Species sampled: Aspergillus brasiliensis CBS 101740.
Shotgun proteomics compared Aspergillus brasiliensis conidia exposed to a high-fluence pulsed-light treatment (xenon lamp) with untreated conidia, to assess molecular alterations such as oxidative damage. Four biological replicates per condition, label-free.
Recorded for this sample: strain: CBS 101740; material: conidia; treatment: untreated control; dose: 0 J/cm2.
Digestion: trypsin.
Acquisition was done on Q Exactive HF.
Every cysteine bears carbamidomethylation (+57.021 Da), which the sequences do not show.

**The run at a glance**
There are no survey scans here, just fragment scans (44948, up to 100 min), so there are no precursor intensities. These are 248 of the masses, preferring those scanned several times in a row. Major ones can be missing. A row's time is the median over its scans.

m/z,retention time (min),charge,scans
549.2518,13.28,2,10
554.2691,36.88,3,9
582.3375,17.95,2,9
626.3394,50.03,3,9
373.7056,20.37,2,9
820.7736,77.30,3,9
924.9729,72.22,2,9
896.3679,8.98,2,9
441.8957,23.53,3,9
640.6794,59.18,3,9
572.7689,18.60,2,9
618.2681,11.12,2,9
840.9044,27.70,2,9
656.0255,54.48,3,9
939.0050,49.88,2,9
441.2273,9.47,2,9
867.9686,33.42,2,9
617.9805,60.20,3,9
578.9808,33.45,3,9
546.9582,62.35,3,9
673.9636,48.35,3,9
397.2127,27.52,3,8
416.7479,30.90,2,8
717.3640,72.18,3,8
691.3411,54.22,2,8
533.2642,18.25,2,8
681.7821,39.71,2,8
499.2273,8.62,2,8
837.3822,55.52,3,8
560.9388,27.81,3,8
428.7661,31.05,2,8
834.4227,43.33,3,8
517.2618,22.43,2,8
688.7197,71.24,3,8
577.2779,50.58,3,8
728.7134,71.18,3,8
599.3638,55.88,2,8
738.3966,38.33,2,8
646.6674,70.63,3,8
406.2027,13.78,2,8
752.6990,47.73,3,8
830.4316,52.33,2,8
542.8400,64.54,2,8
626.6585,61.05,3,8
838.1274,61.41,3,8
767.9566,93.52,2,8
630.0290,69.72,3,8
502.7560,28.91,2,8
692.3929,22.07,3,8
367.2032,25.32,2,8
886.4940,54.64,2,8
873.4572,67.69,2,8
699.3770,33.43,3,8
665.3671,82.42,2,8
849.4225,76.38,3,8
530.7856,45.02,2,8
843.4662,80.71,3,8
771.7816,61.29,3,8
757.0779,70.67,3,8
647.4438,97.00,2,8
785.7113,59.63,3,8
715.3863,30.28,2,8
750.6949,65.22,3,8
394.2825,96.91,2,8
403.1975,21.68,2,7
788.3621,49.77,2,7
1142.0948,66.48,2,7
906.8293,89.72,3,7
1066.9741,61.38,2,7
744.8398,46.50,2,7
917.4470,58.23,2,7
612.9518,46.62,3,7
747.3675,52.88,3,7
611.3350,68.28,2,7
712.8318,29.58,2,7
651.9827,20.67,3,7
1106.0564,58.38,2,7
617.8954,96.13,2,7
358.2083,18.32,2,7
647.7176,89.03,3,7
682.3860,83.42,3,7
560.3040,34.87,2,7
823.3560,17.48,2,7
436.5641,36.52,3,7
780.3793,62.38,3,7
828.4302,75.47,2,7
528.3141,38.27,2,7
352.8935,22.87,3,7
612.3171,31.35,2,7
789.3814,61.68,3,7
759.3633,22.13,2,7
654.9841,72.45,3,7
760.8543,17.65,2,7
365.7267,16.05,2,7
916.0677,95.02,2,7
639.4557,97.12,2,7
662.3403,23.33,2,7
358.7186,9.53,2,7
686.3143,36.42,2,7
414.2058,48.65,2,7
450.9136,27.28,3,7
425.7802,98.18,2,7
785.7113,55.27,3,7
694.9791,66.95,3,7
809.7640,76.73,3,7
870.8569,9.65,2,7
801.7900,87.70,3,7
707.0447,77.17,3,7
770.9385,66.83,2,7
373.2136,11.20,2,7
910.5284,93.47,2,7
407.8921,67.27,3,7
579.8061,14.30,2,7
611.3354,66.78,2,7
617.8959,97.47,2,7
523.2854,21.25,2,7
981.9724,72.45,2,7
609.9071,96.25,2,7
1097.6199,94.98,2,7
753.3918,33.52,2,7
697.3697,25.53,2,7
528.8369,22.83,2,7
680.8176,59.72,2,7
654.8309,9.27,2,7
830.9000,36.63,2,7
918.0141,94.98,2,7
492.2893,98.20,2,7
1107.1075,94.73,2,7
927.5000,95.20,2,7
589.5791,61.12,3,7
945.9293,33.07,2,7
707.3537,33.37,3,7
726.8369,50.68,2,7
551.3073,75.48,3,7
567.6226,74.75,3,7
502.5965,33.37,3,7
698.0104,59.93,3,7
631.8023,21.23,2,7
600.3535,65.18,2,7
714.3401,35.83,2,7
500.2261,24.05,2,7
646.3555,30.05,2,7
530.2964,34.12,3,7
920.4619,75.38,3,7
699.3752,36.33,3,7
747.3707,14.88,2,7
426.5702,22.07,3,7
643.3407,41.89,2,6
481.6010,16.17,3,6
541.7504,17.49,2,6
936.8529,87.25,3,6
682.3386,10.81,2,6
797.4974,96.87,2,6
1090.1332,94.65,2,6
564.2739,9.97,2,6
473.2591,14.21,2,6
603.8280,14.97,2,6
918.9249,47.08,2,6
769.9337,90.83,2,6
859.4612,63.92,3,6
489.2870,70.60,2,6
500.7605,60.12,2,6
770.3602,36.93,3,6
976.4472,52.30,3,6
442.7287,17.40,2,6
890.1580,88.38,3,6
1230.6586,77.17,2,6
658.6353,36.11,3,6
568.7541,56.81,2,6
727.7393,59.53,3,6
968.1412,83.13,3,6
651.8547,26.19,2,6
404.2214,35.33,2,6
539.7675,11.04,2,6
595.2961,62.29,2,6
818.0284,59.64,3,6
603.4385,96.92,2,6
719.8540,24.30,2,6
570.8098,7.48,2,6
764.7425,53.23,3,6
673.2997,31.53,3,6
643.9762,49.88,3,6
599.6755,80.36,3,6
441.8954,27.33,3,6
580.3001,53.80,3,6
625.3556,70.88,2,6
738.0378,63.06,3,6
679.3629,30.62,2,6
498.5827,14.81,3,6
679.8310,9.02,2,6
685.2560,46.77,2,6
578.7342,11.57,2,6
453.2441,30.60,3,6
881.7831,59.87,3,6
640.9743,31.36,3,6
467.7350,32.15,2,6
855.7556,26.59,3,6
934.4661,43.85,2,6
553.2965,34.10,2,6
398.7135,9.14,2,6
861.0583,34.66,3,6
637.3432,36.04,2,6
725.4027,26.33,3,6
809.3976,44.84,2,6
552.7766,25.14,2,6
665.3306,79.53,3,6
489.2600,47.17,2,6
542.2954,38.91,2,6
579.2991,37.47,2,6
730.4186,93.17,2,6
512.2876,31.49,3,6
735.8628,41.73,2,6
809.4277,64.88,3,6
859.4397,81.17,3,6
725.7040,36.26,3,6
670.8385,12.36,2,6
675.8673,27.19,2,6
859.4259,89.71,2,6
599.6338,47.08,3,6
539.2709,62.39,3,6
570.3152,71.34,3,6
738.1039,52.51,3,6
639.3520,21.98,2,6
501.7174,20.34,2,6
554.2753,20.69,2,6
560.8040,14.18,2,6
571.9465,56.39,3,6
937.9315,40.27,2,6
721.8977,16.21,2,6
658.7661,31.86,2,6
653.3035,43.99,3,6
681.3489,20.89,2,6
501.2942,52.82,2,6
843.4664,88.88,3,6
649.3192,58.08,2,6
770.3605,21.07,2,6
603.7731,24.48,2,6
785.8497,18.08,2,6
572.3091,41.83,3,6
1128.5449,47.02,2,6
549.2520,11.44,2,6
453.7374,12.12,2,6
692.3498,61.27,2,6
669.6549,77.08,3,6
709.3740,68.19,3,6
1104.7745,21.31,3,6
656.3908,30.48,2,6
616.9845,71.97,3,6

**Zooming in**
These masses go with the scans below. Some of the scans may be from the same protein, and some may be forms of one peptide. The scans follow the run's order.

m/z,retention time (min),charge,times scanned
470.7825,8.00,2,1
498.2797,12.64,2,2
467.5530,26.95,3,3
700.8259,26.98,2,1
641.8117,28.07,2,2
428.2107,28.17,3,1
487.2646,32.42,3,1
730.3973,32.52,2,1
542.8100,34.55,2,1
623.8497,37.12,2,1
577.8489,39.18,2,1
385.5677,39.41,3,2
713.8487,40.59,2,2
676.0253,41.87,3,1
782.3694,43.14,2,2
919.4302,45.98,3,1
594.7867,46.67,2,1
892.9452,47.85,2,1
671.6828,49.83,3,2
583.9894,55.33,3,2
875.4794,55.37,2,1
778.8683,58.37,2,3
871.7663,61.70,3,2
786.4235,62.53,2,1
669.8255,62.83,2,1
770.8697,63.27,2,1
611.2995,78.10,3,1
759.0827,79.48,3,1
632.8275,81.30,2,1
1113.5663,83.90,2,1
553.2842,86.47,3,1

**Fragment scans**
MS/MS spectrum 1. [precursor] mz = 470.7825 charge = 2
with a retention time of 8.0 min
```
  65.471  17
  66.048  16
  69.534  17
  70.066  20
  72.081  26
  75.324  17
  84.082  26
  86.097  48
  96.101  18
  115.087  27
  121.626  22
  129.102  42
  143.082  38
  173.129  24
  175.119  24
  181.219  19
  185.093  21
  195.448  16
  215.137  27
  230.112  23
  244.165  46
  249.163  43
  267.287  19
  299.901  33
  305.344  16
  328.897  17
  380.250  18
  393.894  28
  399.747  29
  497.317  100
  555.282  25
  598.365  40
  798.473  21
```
Ion assignments: 70.066: imm P | 84.082: imm K-NH3 | 86.097: imm L/I | 115.087: a2 | 143.082: b2 | 175.119: y1 | 215.137: LT internal | 230.112: b3 | 249.163: y4^2 | 399.747: y7^2 | 497.317: y4 | 598.365: y5 | 798.473: y7
Matches: {"AASLTPPKR": "near certain"}

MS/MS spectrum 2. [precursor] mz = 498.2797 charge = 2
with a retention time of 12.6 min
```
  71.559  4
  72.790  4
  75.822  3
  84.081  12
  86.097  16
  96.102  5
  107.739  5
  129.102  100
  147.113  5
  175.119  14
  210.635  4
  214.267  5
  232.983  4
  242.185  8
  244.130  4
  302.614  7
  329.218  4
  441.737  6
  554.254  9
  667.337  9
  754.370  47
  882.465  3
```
Ion assignments: 84.081: imm K-NH3 | 86.097: imm L/I | 175.119: y1 | 242.185: b2 | 329.218: b3 | 441.737: y7^2 | 554.254: y4 | 667.337: y5 | 754.370: y6 | 882.465: y7
Matches: {"IKSIYTDR": "near certain"}

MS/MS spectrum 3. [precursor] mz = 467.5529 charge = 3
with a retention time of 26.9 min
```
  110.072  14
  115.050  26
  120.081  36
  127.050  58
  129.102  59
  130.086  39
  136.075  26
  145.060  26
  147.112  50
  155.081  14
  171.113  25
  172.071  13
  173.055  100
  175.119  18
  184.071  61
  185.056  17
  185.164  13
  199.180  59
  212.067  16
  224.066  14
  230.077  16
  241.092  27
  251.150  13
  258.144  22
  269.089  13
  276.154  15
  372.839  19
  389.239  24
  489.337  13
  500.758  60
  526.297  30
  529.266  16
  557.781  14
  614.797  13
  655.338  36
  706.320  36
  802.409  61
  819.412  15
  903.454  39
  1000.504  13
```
Ion assignments: 110.072: imm H | 115.050: GG internal | 120.081: imm F | 129.102: y1-H2O | 130.086: y1-NH3 | 145.060: a2 | 147.112: y1 | 155.081: GP internal | 172.071: GGG internal | 173.055: b2 | 212.067: b3-H2O | 230.077: b3 | 251.150: HL internal | 258.144: y2-H2O | 269.089: b4-H2O | 276.154: y2 | 389.239: y3 | 500.758: y8^2 | 526.297: y4 | 529.266: y9^2 | 557.781: y10^2 | 614.797: y12^2 | 655.338: y5 | 802.409: y6 | 903.454: y7 | 1000.504: y8
Matches: {"GDGGGGPTFEHLEK": "near certain"}

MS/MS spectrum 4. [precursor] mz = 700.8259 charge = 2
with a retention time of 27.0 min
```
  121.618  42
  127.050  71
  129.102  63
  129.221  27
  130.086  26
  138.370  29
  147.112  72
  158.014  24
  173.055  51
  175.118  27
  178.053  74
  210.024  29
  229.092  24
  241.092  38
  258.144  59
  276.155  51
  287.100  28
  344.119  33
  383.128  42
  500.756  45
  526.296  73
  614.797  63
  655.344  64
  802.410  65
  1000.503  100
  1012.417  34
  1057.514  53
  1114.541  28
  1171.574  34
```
Same neutral mass as scan 3, in a different charge state and at about the same time. Recurring here: that scan's y1, y2, y4, y5, y6, y8, y8^2 and y12^2.
Ion assignments: 129.102: y1-H2O | 130.086: y1-NH3 | 147.112: y1 | 173.055: b2 | 229.092: GGGG internal | 258.144: y2-H2O | 276.155: y2 | 287.100: b4 | 344.119: b5 | 383.128: b6-H2O | 500.756: y8^2 | 526.296: y4 | 614.797: y12^2 | 655.344: y5 | 802.410: y6 | 1000.503: y8 | 1012.417: b11 | 1057.514: y9 | 1114.541: y10 | 1171.574: y11
Matches: {"GDGGGGPTFEHLEK": "near certain"}

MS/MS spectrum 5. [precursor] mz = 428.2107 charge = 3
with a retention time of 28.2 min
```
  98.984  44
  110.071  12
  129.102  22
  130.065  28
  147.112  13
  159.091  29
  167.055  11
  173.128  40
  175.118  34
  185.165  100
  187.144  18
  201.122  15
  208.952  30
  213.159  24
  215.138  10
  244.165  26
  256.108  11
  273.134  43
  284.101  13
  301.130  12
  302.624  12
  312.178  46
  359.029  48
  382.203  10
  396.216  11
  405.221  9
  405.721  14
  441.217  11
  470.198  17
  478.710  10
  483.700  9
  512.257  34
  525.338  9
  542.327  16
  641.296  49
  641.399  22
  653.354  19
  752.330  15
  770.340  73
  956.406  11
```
Ion assignments: 110.071: imm H | 159.091: imm W | 175.118: y1 | 185.165: a2 | 213.159: b2 | 273.134: NW-CO internal | 301.130: NW internal | 312.178: y2 | 441.217: y3 | 470.198: y7-NH3^2 | 478.710: y7^2 | 512.257: y4 | 641.296: y5 | 752.330: y6-H2O | 770.340: y6 | 956.406: y7
Matches: {"VINWEEAEHR": "near certain"}

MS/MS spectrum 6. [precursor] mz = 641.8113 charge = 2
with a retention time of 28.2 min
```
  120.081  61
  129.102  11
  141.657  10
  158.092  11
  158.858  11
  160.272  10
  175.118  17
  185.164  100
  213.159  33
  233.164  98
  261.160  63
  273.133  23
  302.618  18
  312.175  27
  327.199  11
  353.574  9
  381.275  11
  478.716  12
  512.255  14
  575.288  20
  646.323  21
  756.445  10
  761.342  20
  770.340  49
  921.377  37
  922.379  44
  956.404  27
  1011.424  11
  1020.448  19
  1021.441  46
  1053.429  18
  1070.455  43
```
The same neutral mass as scan 5, at another charge and at about the same time. Recurring here: that scan's b2, y1, y2, y4, y6, y7 and y7^2.
Ion assignments: 158.092: y1-NH3 | 175.118: y1 | 185.164: a2 | 213.159: b2 | 312.175: y2 | 327.199: b3 | 478.716: y7^2 | 512.255: y4 | 770.340: y6 | 956.404: y7 | 1053.429: y8-NH3 | 1070.455: y8
Matches: {"VINWEEAEHR": "near certain"}

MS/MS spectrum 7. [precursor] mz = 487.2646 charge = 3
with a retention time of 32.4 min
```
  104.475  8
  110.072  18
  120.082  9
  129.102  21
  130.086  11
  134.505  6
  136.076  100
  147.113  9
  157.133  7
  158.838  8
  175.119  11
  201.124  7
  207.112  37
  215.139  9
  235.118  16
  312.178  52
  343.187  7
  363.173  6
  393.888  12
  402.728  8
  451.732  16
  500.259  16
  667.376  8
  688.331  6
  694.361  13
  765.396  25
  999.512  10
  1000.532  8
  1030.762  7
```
Ion assignments: 110.072: imm H | 136.076: imm Y | 175.119: y1 | 207.112: a2 | 235.118: PH internal | 312.178: y2 | 451.732: y8^2 | 500.259: y9^2 | 694.361: y6 | 765.396: y7 | 999.512: y9
Matches: {"YAILPHAGPLDHR": "near certain"}

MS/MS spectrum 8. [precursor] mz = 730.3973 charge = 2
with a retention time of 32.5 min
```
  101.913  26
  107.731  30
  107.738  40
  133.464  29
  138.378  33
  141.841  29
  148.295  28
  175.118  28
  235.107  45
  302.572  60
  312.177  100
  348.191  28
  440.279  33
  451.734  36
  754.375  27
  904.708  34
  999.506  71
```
Same neutral mass as scan 7, at another charge and at about the same time. Shared peaks include that scan's y1, y2, y8^2 and y9.
Ion assignments: 175.118: y1 | 235.107: b2 | 312.177: y2 | 348.191: b3 | 451.734: y8^2 | 999.506: y9
Matches: {"YAILPHAGPLDHR": "near certain"}

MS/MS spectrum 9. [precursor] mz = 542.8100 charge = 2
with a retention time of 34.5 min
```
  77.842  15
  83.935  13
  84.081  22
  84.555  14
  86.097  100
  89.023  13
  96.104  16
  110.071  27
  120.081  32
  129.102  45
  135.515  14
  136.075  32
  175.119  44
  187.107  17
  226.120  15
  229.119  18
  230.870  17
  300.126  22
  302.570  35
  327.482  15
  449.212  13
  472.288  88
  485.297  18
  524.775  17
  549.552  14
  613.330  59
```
Ion assignments: 86.097: imm L/I | 175.119: y1 | 229.119: b2 | 472.288: y4 | 485.297: y8^2 | 613.330: b5
Matches: {"DLLRDPSIR": "very likely"}

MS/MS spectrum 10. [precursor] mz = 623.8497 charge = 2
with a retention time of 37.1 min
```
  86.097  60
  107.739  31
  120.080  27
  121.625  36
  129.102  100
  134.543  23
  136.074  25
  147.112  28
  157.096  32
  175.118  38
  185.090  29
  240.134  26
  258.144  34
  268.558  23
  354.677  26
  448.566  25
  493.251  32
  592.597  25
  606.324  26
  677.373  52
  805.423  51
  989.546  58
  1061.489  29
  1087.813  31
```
Ion assignments: 86.097: imm L/I | 120.080: imm F | 175.118: y1 | 240.134: b2-H2O | 258.144: b2 | 493.251: y5 | 606.324: y6 | 677.373: y7 | 805.423: y8 | 989.546: y10
Matches: {"KEALQALGFGGR": "near certain"}

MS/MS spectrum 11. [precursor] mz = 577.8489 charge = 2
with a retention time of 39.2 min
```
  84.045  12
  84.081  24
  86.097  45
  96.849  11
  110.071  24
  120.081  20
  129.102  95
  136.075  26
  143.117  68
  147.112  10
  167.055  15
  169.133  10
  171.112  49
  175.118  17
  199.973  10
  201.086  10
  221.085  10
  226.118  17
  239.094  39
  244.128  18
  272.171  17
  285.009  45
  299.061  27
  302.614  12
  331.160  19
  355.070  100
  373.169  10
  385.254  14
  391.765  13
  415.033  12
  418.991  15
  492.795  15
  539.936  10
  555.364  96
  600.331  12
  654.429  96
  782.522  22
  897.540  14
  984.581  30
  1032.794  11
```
Ion assignments: 84.081: imm K-NH3 | 86.097: imm L/I | 143.117: a2 | 171.112: b2 | 175.118: y1 | 244.128: DK internal | 272.171: y2 | 331.160: SDK internal | 373.169: b4 | 385.254: y3 | 391.765: y7^2 | 492.795: y9^2 | 555.364: y5 | 600.331: b6 | 654.429: y6 | 782.522: y7 | 897.540: y8 | 984.581: y9
Matches: {"GLSDKVGLLPR": "near certain"}

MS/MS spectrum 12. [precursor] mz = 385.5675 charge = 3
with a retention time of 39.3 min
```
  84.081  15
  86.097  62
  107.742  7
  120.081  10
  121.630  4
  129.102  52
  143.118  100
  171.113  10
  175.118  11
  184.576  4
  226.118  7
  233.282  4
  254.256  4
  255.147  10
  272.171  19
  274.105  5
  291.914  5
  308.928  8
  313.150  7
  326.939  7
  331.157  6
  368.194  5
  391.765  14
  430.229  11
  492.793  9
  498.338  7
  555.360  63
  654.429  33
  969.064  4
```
Same neutral mass as scan 11, at another charge and at about the same time. Recurring here: that scan's b2, y1, y2, y5, y6, y7^2 and y9^2.
Ion assignments: 84.081: imm K-NH3 | 86.097: imm L/I | 143.118: a2 | 171.113: b2 | 175.118: y1 | 255.147: y2-NH3 | 272.171: y2 | 391.765: y7^2 | 430.229: SDKV internal | 492.793: y9^2 | 498.338: y4 | 555.360: y5 | 654.429: y6
Matches: {"GLSDKVGLLPR": "near certain"}

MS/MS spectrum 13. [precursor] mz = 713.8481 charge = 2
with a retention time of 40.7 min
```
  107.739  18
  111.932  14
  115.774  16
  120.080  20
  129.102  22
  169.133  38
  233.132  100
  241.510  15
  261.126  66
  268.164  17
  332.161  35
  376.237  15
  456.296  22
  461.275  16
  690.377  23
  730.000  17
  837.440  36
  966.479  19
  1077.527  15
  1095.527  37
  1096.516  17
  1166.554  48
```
Ion assignments: 120.080: imm F | 129.102: y1-H2O | 233.132: a2 | 261.126: b2 | 268.164: b3-CH4SO | 332.161: b3 | 461.275: y4 | 690.377: y7 | 837.440: y8 | 966.479: y9 | 1077.527: y10-H2O | 1095.527: y10 | 1166.554: y11
Matches: {"M(ox)LAEEFGTASNIK": "near certain"}

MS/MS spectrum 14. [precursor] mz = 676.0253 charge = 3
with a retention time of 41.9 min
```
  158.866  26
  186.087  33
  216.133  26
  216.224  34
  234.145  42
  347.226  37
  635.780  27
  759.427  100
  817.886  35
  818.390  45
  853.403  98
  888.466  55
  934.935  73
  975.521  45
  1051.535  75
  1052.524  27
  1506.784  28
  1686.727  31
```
Ion assignments: 186.087: GQ internal | 216.133: y2-H2O | 234.145: y2 | 347.226: y3 | 759.427: y7 | 888.466: y8 | 975.521: b9 | 1051.535: y9
Matches: {"LKQFTATGQYEGQNLLSK": "very likely"}

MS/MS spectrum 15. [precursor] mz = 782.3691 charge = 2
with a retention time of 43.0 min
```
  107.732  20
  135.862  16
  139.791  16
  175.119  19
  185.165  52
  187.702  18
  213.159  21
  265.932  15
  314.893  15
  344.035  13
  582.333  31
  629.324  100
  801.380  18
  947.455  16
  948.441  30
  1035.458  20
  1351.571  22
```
Ion assignments: 175.119: y1 | 185.165: a2 | 213.159: b2 | 629.324: y5 | 948.441: y8 | 1351.571: y12
Matches: {"VISDNSFGDPVEER": "very likely"}

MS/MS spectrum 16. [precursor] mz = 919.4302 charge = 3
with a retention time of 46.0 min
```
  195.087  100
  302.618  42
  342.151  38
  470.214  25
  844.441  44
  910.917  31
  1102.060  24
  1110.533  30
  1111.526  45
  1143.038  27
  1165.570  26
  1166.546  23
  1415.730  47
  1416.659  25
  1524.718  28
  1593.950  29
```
Ion assignments: 195.087: b2 | 342.151: b3 | 470.214: b4 | 844.441: y8 | 1143.038: y21^2
Matches: {"GHFQPIGGSWVEHDTN(deam)M(ox)PSGESLVR picked at isotope +2": "long shot", "GHFQPIGGSWVEHDTNM(ox)PSGESLVR picked at isotope +3": "long shot"}
The 1 Da shift has two readings: isotope or deamidation.

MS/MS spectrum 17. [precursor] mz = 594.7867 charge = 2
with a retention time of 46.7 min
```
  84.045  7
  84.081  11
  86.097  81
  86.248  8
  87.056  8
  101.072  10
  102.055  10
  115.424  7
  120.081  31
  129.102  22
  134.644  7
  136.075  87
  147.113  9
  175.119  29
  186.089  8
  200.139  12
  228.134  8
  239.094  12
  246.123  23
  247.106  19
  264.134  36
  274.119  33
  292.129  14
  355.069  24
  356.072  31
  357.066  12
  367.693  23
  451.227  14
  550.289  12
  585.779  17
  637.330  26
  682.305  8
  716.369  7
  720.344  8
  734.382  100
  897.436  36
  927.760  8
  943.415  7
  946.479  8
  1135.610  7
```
Ion assignments: 84.045: imm E-H2O | 101.072: a1 | 102.055: imm E | 120.081: imm F | 136.075: imm Y | 175.119: y1 | 264.134: a2 | 274.119: b2-H2O | 292.129: b2 | 367.693: y6^2 | 451.227: y3 | 550.289: y4 | 585.779: parent-H2O^2 | 637.330: y5 | 716.369: y6-H2O | 734.382: y6 | 897.436: y7
Matches: {"QYYPSVFER": "near certain"}

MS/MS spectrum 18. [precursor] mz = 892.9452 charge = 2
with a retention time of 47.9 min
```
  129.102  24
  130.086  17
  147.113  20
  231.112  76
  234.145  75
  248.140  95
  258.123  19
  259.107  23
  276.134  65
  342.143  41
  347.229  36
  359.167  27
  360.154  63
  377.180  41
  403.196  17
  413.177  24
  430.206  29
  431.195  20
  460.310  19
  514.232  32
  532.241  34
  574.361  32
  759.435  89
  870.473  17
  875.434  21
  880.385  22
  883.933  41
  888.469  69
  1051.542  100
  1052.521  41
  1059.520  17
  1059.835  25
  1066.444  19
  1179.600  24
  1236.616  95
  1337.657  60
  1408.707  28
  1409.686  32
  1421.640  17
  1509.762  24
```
Compared with scan 14, the neutral mass is about 241.18 Da lighter. Shared peaks include that scan's y2, y3, y7, y8 and y9.
Ion assignments: 129.102: y1-H2O | 130.086: y1-NH3 | 147.113: y1 | 234.145: y2 | 248.140: a2 | 258.123: b2-H2O | 259.107: b2-NH3 | 276.134: b2 | 347.229: y3 | 359.167: b3-H2O | 360.154: b3-NH3 | 377.180: b3 | 430.206: b4-H2O | 431.195: b4-NH3 | 460.310: y4 | 532.241: b5-NH3 | 574.361: y5 | 759.435: y7 | 870.473: y8-H2O | 880.385: b8-NH3 | 883.933: parent-H2O^2 | 888.469: y8 | 1051.542: y9 | 1066.444: b10-NH3 | 1179.600: y10 | 1236.616: y11 | 1337.657: y12 | 1408.707: y13 | 1421.640: b13-NH3 | 1509.762: y14
Matches: {"QFTATGQYEGQNLLSK": "near certain"}

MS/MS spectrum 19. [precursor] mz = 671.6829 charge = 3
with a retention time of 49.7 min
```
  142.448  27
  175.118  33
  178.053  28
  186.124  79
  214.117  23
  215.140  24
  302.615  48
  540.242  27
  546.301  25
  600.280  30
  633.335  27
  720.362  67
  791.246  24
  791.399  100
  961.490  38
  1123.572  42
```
Ion assignments: 175.118: y1 | 186.124: a2 | 214.117: b2 | 546.301: y5 | 633.335: y6 | 720.362: y7 | 791.399: y8 | 961.490: y10 | 1123.572: b11
Matches: {"NVTDVSHTVVAVASSSNVAR": "very likely"}

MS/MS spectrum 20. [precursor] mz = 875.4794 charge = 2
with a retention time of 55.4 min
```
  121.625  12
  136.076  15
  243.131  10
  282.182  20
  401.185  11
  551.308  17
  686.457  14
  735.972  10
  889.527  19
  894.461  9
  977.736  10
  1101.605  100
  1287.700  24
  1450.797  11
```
Ion assignments: 136.076: imm Y | 282.182: b3-H2O | 551.308: y9^2 | 889.527: y7 | 1101.605: y9 | 1287.700: y11
Matches: {"LSVYSVPDLQRPTFK": "very likely"}

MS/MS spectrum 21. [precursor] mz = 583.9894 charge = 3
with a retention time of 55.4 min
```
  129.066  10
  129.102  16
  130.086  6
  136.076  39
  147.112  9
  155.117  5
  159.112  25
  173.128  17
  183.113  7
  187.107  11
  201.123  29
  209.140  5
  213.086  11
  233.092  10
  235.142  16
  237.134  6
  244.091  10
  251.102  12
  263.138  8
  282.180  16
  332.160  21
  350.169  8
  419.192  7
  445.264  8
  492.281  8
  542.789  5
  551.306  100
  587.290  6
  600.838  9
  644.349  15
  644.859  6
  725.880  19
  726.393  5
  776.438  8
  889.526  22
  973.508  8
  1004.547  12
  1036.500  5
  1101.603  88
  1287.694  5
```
Same neutral mass as scan 20, in a different charge state and at about the same time. The peaks in common include scan 20's y7, y9, y9^2 and y11.
Ion assignments: 129.102: y1-H2O | 130.086: y1-NH3 | 136.076: imm Y | 147.112: y1 | 159.112: SV-CO internal | 173.128: a2 | 183.113: b2-H2O | 187.107: SV internal | 201.123: b2 | 213.086: PD internal | 233.092: YS-H2O internal | 235.142: VY-CO internal | 251.102: YS internal | 263.138: VY internal | 282.180: b3-H2O | 332.160: SVY-H2O internal | 350.169: SVY internal | 445.264: y7^2 | 492.281: y4 | 542.789: y9-NH3^2 | 551.306: y9^2 | 600.838: y10^2 | 644.349: y11^2 | 725.880: y12^2 | 776.438: y6 | 889.526: y7 | 1004.547: y8 | 1101.603: y9 | 1287.694: y11
Matches: {"LSVYSVPDLQRPTFK": "near certain"}

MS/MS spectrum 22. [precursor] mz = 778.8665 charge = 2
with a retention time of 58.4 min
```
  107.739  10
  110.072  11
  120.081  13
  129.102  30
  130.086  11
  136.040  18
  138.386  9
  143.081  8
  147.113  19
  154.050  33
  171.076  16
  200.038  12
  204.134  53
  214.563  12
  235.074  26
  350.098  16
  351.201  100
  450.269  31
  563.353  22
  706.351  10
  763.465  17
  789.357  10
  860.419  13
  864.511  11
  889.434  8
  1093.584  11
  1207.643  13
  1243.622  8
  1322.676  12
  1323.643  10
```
Ion assignments: 120.081: imm F | 129.102: y1-H2O | 130.086: y1-NH3 | 147.113: y1 | 171.076: b2-CH4SO | 204.134: y2 | 235.074: b2 | 350.098: b3 | 351.201: y3 | 450.269: y4 | 563.353: y5 | 763.465: y7 | 864.511: y8 | 1093.584: y10 | 1207.643: y11 | 1322.676: y12
Matches: {"SM(ox)DNDNTSLLVFGK": "near certain"}

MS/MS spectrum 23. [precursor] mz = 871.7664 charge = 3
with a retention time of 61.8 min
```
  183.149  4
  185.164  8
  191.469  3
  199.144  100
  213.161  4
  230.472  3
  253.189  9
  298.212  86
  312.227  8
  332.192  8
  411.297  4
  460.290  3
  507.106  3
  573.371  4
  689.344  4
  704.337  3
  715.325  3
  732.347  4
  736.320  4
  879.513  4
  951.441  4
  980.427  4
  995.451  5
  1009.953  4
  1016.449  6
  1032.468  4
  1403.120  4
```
Ion assignments: 185.164: VL-CO internal | 199.144: b2 | 213.161: VL internal | 298.212: b3 | 312.227: VVL internal | 411.297: b4
Matches: {"VVVLDMGRIVECGN(deam)PHTLLCSDK": "long shot", "VVVLDMGRIVECGNPHTLLCSDK picked at isotope +1": "long shot"}
The 1 Da shift has two readings: isotope or deamidation.

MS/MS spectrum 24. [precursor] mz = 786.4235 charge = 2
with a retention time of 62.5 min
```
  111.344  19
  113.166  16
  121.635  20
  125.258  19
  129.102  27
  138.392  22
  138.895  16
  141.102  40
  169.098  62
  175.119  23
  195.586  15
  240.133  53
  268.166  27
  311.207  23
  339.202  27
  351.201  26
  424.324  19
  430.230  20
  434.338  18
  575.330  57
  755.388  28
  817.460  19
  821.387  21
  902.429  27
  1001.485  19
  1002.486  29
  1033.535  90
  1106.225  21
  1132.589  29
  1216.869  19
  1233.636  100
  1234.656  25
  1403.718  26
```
Ion assignments: 141.102: a2 | 169.098: b2 | 175.119: y1 | 240.133: b3 | 268.166: PAV internal | 311.207: a4 | 339.202: b4 | 575.330: y5 | 755.388: b8 | 817.460: y7 | 1033.535: y9 | 1132.589: y10 | 1233.636: y11
Matches: {"APAVTVSEIEPGVFR": "near certain"}

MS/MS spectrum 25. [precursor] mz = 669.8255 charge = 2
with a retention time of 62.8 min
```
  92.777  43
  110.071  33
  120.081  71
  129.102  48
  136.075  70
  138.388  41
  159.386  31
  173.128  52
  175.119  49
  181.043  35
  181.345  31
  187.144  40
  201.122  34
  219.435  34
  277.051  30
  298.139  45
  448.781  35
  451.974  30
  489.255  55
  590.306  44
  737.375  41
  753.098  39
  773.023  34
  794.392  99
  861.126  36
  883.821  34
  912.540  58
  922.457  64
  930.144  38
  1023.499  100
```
Ion assignments: 120.081: imm F | 173.128: SI-CO internal | 175.119: y1 | 201.122: SI internal | 298.139: b3-H2O | 489.255: y4 | 590.306: y5 | 737.375: y6 | 794.392: y7 | 922.457: y8 | 1023.499: y9
Matches: {"DSITQGFTWGAR": "near certain"}

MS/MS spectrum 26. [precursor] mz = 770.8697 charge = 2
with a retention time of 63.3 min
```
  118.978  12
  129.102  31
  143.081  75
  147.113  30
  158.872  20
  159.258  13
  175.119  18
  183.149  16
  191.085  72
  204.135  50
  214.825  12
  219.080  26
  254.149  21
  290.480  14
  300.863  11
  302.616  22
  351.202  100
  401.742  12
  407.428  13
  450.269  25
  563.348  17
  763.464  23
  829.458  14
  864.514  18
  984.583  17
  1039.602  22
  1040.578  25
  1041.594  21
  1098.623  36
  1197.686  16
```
Against scan 22, this peptide measures about 15.99 Da lighter. The peaks in common include that scan's y1, y2, y3, y4, y5, y7 and y8. Moved by the same mass: that scan's b2 to 219.080.
Ion assignments: 129.102: y1-H2O | 147.113: y1 | 191.085: a2 | 204.135: y2 | 219.080: b2 | 351.202: y3 | 450.269: y4 | 563.348: y5 | 763.464: y7 | 864.514: y8
Matches: {"SMDNDNTSLLVFGK": "near certain"}

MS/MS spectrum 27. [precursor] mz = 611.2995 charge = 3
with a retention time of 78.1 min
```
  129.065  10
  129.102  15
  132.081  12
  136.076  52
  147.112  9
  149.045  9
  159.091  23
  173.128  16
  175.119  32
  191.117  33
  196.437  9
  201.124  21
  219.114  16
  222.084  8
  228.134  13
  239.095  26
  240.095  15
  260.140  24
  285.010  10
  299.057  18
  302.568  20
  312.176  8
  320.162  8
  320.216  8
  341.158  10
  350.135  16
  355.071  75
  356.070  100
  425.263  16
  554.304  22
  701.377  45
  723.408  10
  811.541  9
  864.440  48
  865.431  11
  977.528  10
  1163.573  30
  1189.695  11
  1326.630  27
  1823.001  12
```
Ion assignments: 136.076: imm Y | 159.091: imm W | 175.119: y1 | 191.117: a2 | 219.114: b2 | 312.176: y2 | 320.162: b3 | 350.135: YGE internal | 425.263: y3 | 554.304: y4 | 701.377: y5 | 864.440: y6 | 977.528: y7 | 1163.573: y9 | 1326.630: y10
Matches: {"FATWYGELYFELHR": "near certain"}

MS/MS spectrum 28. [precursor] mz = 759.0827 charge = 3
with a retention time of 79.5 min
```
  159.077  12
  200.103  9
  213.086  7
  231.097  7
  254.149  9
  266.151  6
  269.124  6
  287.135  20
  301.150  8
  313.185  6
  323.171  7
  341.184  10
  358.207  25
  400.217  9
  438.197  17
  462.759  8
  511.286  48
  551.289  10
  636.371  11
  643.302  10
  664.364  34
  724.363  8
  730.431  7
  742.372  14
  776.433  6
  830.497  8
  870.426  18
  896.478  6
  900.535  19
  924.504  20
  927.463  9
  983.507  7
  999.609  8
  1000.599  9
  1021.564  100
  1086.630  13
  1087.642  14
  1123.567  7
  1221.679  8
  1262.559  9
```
Ion assignments: none made
Matches: none found

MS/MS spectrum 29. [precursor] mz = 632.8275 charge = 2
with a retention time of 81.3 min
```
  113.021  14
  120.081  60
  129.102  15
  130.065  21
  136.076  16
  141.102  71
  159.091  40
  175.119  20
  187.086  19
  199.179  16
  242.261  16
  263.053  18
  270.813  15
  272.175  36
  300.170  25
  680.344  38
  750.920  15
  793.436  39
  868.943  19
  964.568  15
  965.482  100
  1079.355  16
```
Ion assignments: 120.081: imm F | 159.091: imm W | 175.119: y1 | 272.175: y2 | 300.170: b2 | 680.344: y5 | 793.436: y6 | 965.482: y8
Matches: {"LWGDIFFNPR": "near certain"}

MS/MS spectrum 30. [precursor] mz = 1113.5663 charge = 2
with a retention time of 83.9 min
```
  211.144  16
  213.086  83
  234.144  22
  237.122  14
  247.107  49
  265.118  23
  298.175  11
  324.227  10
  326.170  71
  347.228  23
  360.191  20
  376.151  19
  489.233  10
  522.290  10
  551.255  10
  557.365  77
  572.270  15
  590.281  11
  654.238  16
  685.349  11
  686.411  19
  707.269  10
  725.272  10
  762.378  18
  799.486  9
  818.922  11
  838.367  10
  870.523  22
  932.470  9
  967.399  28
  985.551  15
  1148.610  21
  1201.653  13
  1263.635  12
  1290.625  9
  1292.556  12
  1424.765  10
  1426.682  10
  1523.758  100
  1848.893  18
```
Ion assignments: 211.144: LP internal | 213.086: PD internal | 234.144: y2 | 237.122: a2 | 247.107: b2-H2O | 265.118: b2 | 324.227: PII internal | 326.170: LPD internal | 347.228: y3 | 360.191: b3-H2O | 376.151: PYD internal | 489.233: DLPY internal | 557.365: y5 | 572.270: b5-H2O | 590.281: b5 | 654.238: PYDYD internal | 685.349: b6-H2O | 686.411: y6 | 725.272: PYDYDA internal | 762.378: y13^2 | 799.486: y7 | 818.922: y14^2 | 870.523: y8 | 985.551: y9 | 1148.610: y10 | 1263.635: y11 | 1426.682: y12 | 1523.758: y13 | 1848.893: y16
Matches: {"YTLPDLPYDYDALEPIISK": "near certain"}

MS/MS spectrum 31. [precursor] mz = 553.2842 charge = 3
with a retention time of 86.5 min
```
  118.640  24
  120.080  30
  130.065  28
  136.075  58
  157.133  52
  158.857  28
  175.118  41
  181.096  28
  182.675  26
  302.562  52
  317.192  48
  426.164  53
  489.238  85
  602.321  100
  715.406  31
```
Ion assignments: 120.080: imm F | 136.075: imm Y | 157.133: a2 | 175.118: y1 | 317.192: y3 | 426.164: FYD internal | 489.238: y5 | 602.321: y6 | 715.406: y7
Matches: {"ALFYDFWIIGDAAR": "very likely"}

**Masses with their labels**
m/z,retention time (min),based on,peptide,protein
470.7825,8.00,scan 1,AASLTPPKR,HMG box domain-containing protein (A0A1L9UQQ8)
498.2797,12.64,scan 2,IKSIYTDR,Alpha-mannosidase (A0A1L9UVH3)
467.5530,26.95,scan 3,GDGGGGPTFEHLEK,Alpha-mannosidase (A0A1L9UVH3)
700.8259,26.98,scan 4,GDGGGGPTFEHLEK,Alpha-mannosidase (A0A1L9UVH3)
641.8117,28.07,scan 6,VINWEEAEHR,Superoxide dismutase (A0A1L9URV2)
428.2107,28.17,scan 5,VINWEEAEHR,Superoxide dismutase (A0A1L9URV2)
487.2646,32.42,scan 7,YAILPHAGPLDHR,Alpha-mannosidase (A0A1L9UVH3)
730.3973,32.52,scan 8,YAILPHAGPLDHR,Alpha-mannosidase (A0A1L9UVH3)
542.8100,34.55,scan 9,DLLRDPSIR,"D-xylose 1-dehydrogenase (NADP(+), D-xylono-1,5-lactone-forming) (A0A1L9UN42)"
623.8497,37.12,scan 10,KEALQALGFGGR,Alpha-mannosidase (A0A1L9UVH3)
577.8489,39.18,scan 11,GLSDKVGLLPR,Alpha-mannosidase (A0A1L9UVH3)
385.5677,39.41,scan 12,GLSDKVGLLPR,Alpha-mannosidase (A0A1L9UVH3)
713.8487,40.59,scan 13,M(ox)LAEEFGTASNIK,eRF1/Pelota-like N-terminal domain-containing protein (A0A1L9UAQ8)
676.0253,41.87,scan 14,LKQFTATGQYEGQNLLSK,Alpha-mannosidase (A0A1L9UVH3)
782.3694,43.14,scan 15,VISDNSFGDPVEER,"D-xylose 1-dehydrogenase (NADP(+), D-xylono-1,5-lactone-forming) (A0A1L9UN42)"
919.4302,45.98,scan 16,GHFQPIGGSWVEHDTN(deam)M(ox)PSGESLVR picked at isotope +2 (only a guess),"Alpha-mannosidase (A0A1L9UVH3), if the peptide is right"
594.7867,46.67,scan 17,QYYPSVFER,Alpha-mannosidase (A0A1L9UVH3)
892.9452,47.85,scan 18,QFTATGQYEGQNLLSK,Alpha-mannosidase (A0A1L9UVH3)
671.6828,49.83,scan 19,NVTDVSHTVVAVASSSNVAR,"D-xylose 1-dehydrogenase (NADP(+), D-xylono-1,5-lactone-forming) (A0A1L9UN42)"
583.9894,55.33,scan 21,LSVYSVPDLQRPTFK,Alpha-mannosidase (A0A1L9UVH3)
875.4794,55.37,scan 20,LSVYSVPDLQRPTFK,Alpha-mannosidase (A0A1L9UVH3)
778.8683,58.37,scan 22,SM(ox)DNDNTSLLVFGK,Alpha-mannosidase (A0A1L9UVH3)
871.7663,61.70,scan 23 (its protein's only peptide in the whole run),VVVLDMGRIVECGN(deam)PHTLLCSDK (only a guess),"P-loop containing nucleoside triphosphate hydrolase protein (A0A1L9UQJ3), if the peptide is right (rests on one peptide)"
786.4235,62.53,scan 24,APAVTVSEIEPGVFR,Alpha-mannosidase (A0A1L9UVH3)
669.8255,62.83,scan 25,DSITQGFTWGAR,116 kDa U5 small nuclear ribonucleoprotein component (A0A1L9UIM7)
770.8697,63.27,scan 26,SMDNDNTSLLVFGK,Alpha-mannosidase (A0A1L9UVH3)
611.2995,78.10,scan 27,FATWYGELYFELHR,Alpha-mannosidase (A0A1L9UVH3)
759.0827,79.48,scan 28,unknown,-
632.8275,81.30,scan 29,LWGDIFFNPR,116 kDa U5 small nuclear ribonucleoprotein component (A0A1L9UIM7)
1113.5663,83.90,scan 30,YTLPDLPYDYDALEPIISK,Superoxide dismutase (A0A1L9URV2)
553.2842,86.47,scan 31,ALFYDFWIIGDAAR,Alpha-mannosidase (A0A1L9UVH3)

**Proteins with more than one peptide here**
- Scans 2, 3, 4, 7, 8, 10, 11, 12, 14, 17, 18, 20, 21, 22, 24, 26, 27 and 31: 13 peptides of Alpha-mannosidase (ASPBRDRAFT_115517, A0A1L9UVH3). These scans cover residues 25-50, 64-78, 209-222, 339-347, 479-506, 512-522, 546-559, 649-660, 714-728 and 947-959 of its 1089 residues. Scan 16 may belong here too.
- Scans 5, 6 and 30: 2 peptides of Superoxide dismutase (ASPBRDRAFT_39460, A0A1L9URV2). These scans cover residues 5-23 and 188-197 of its 210 residues.
- Scans 9, 15 and 19: 3 peptides of D-xylose 1-dehydrogenase (NADP(+), D-xylono-1,5-lactone-forming) (ASPBRDRAFT_176823, A0A1L9UN42). These scans cover residues 23-51 and 163-176 of its 386 residues.
- Scans 25 and 29: 2 peptides of 116 kDa U5 small nuclear ribonucleoprotein component (ASPBRDRAFT_54833, A0A1L9UIM7). These scans cover residues 382-391 and 805-816 of its 1010 residues.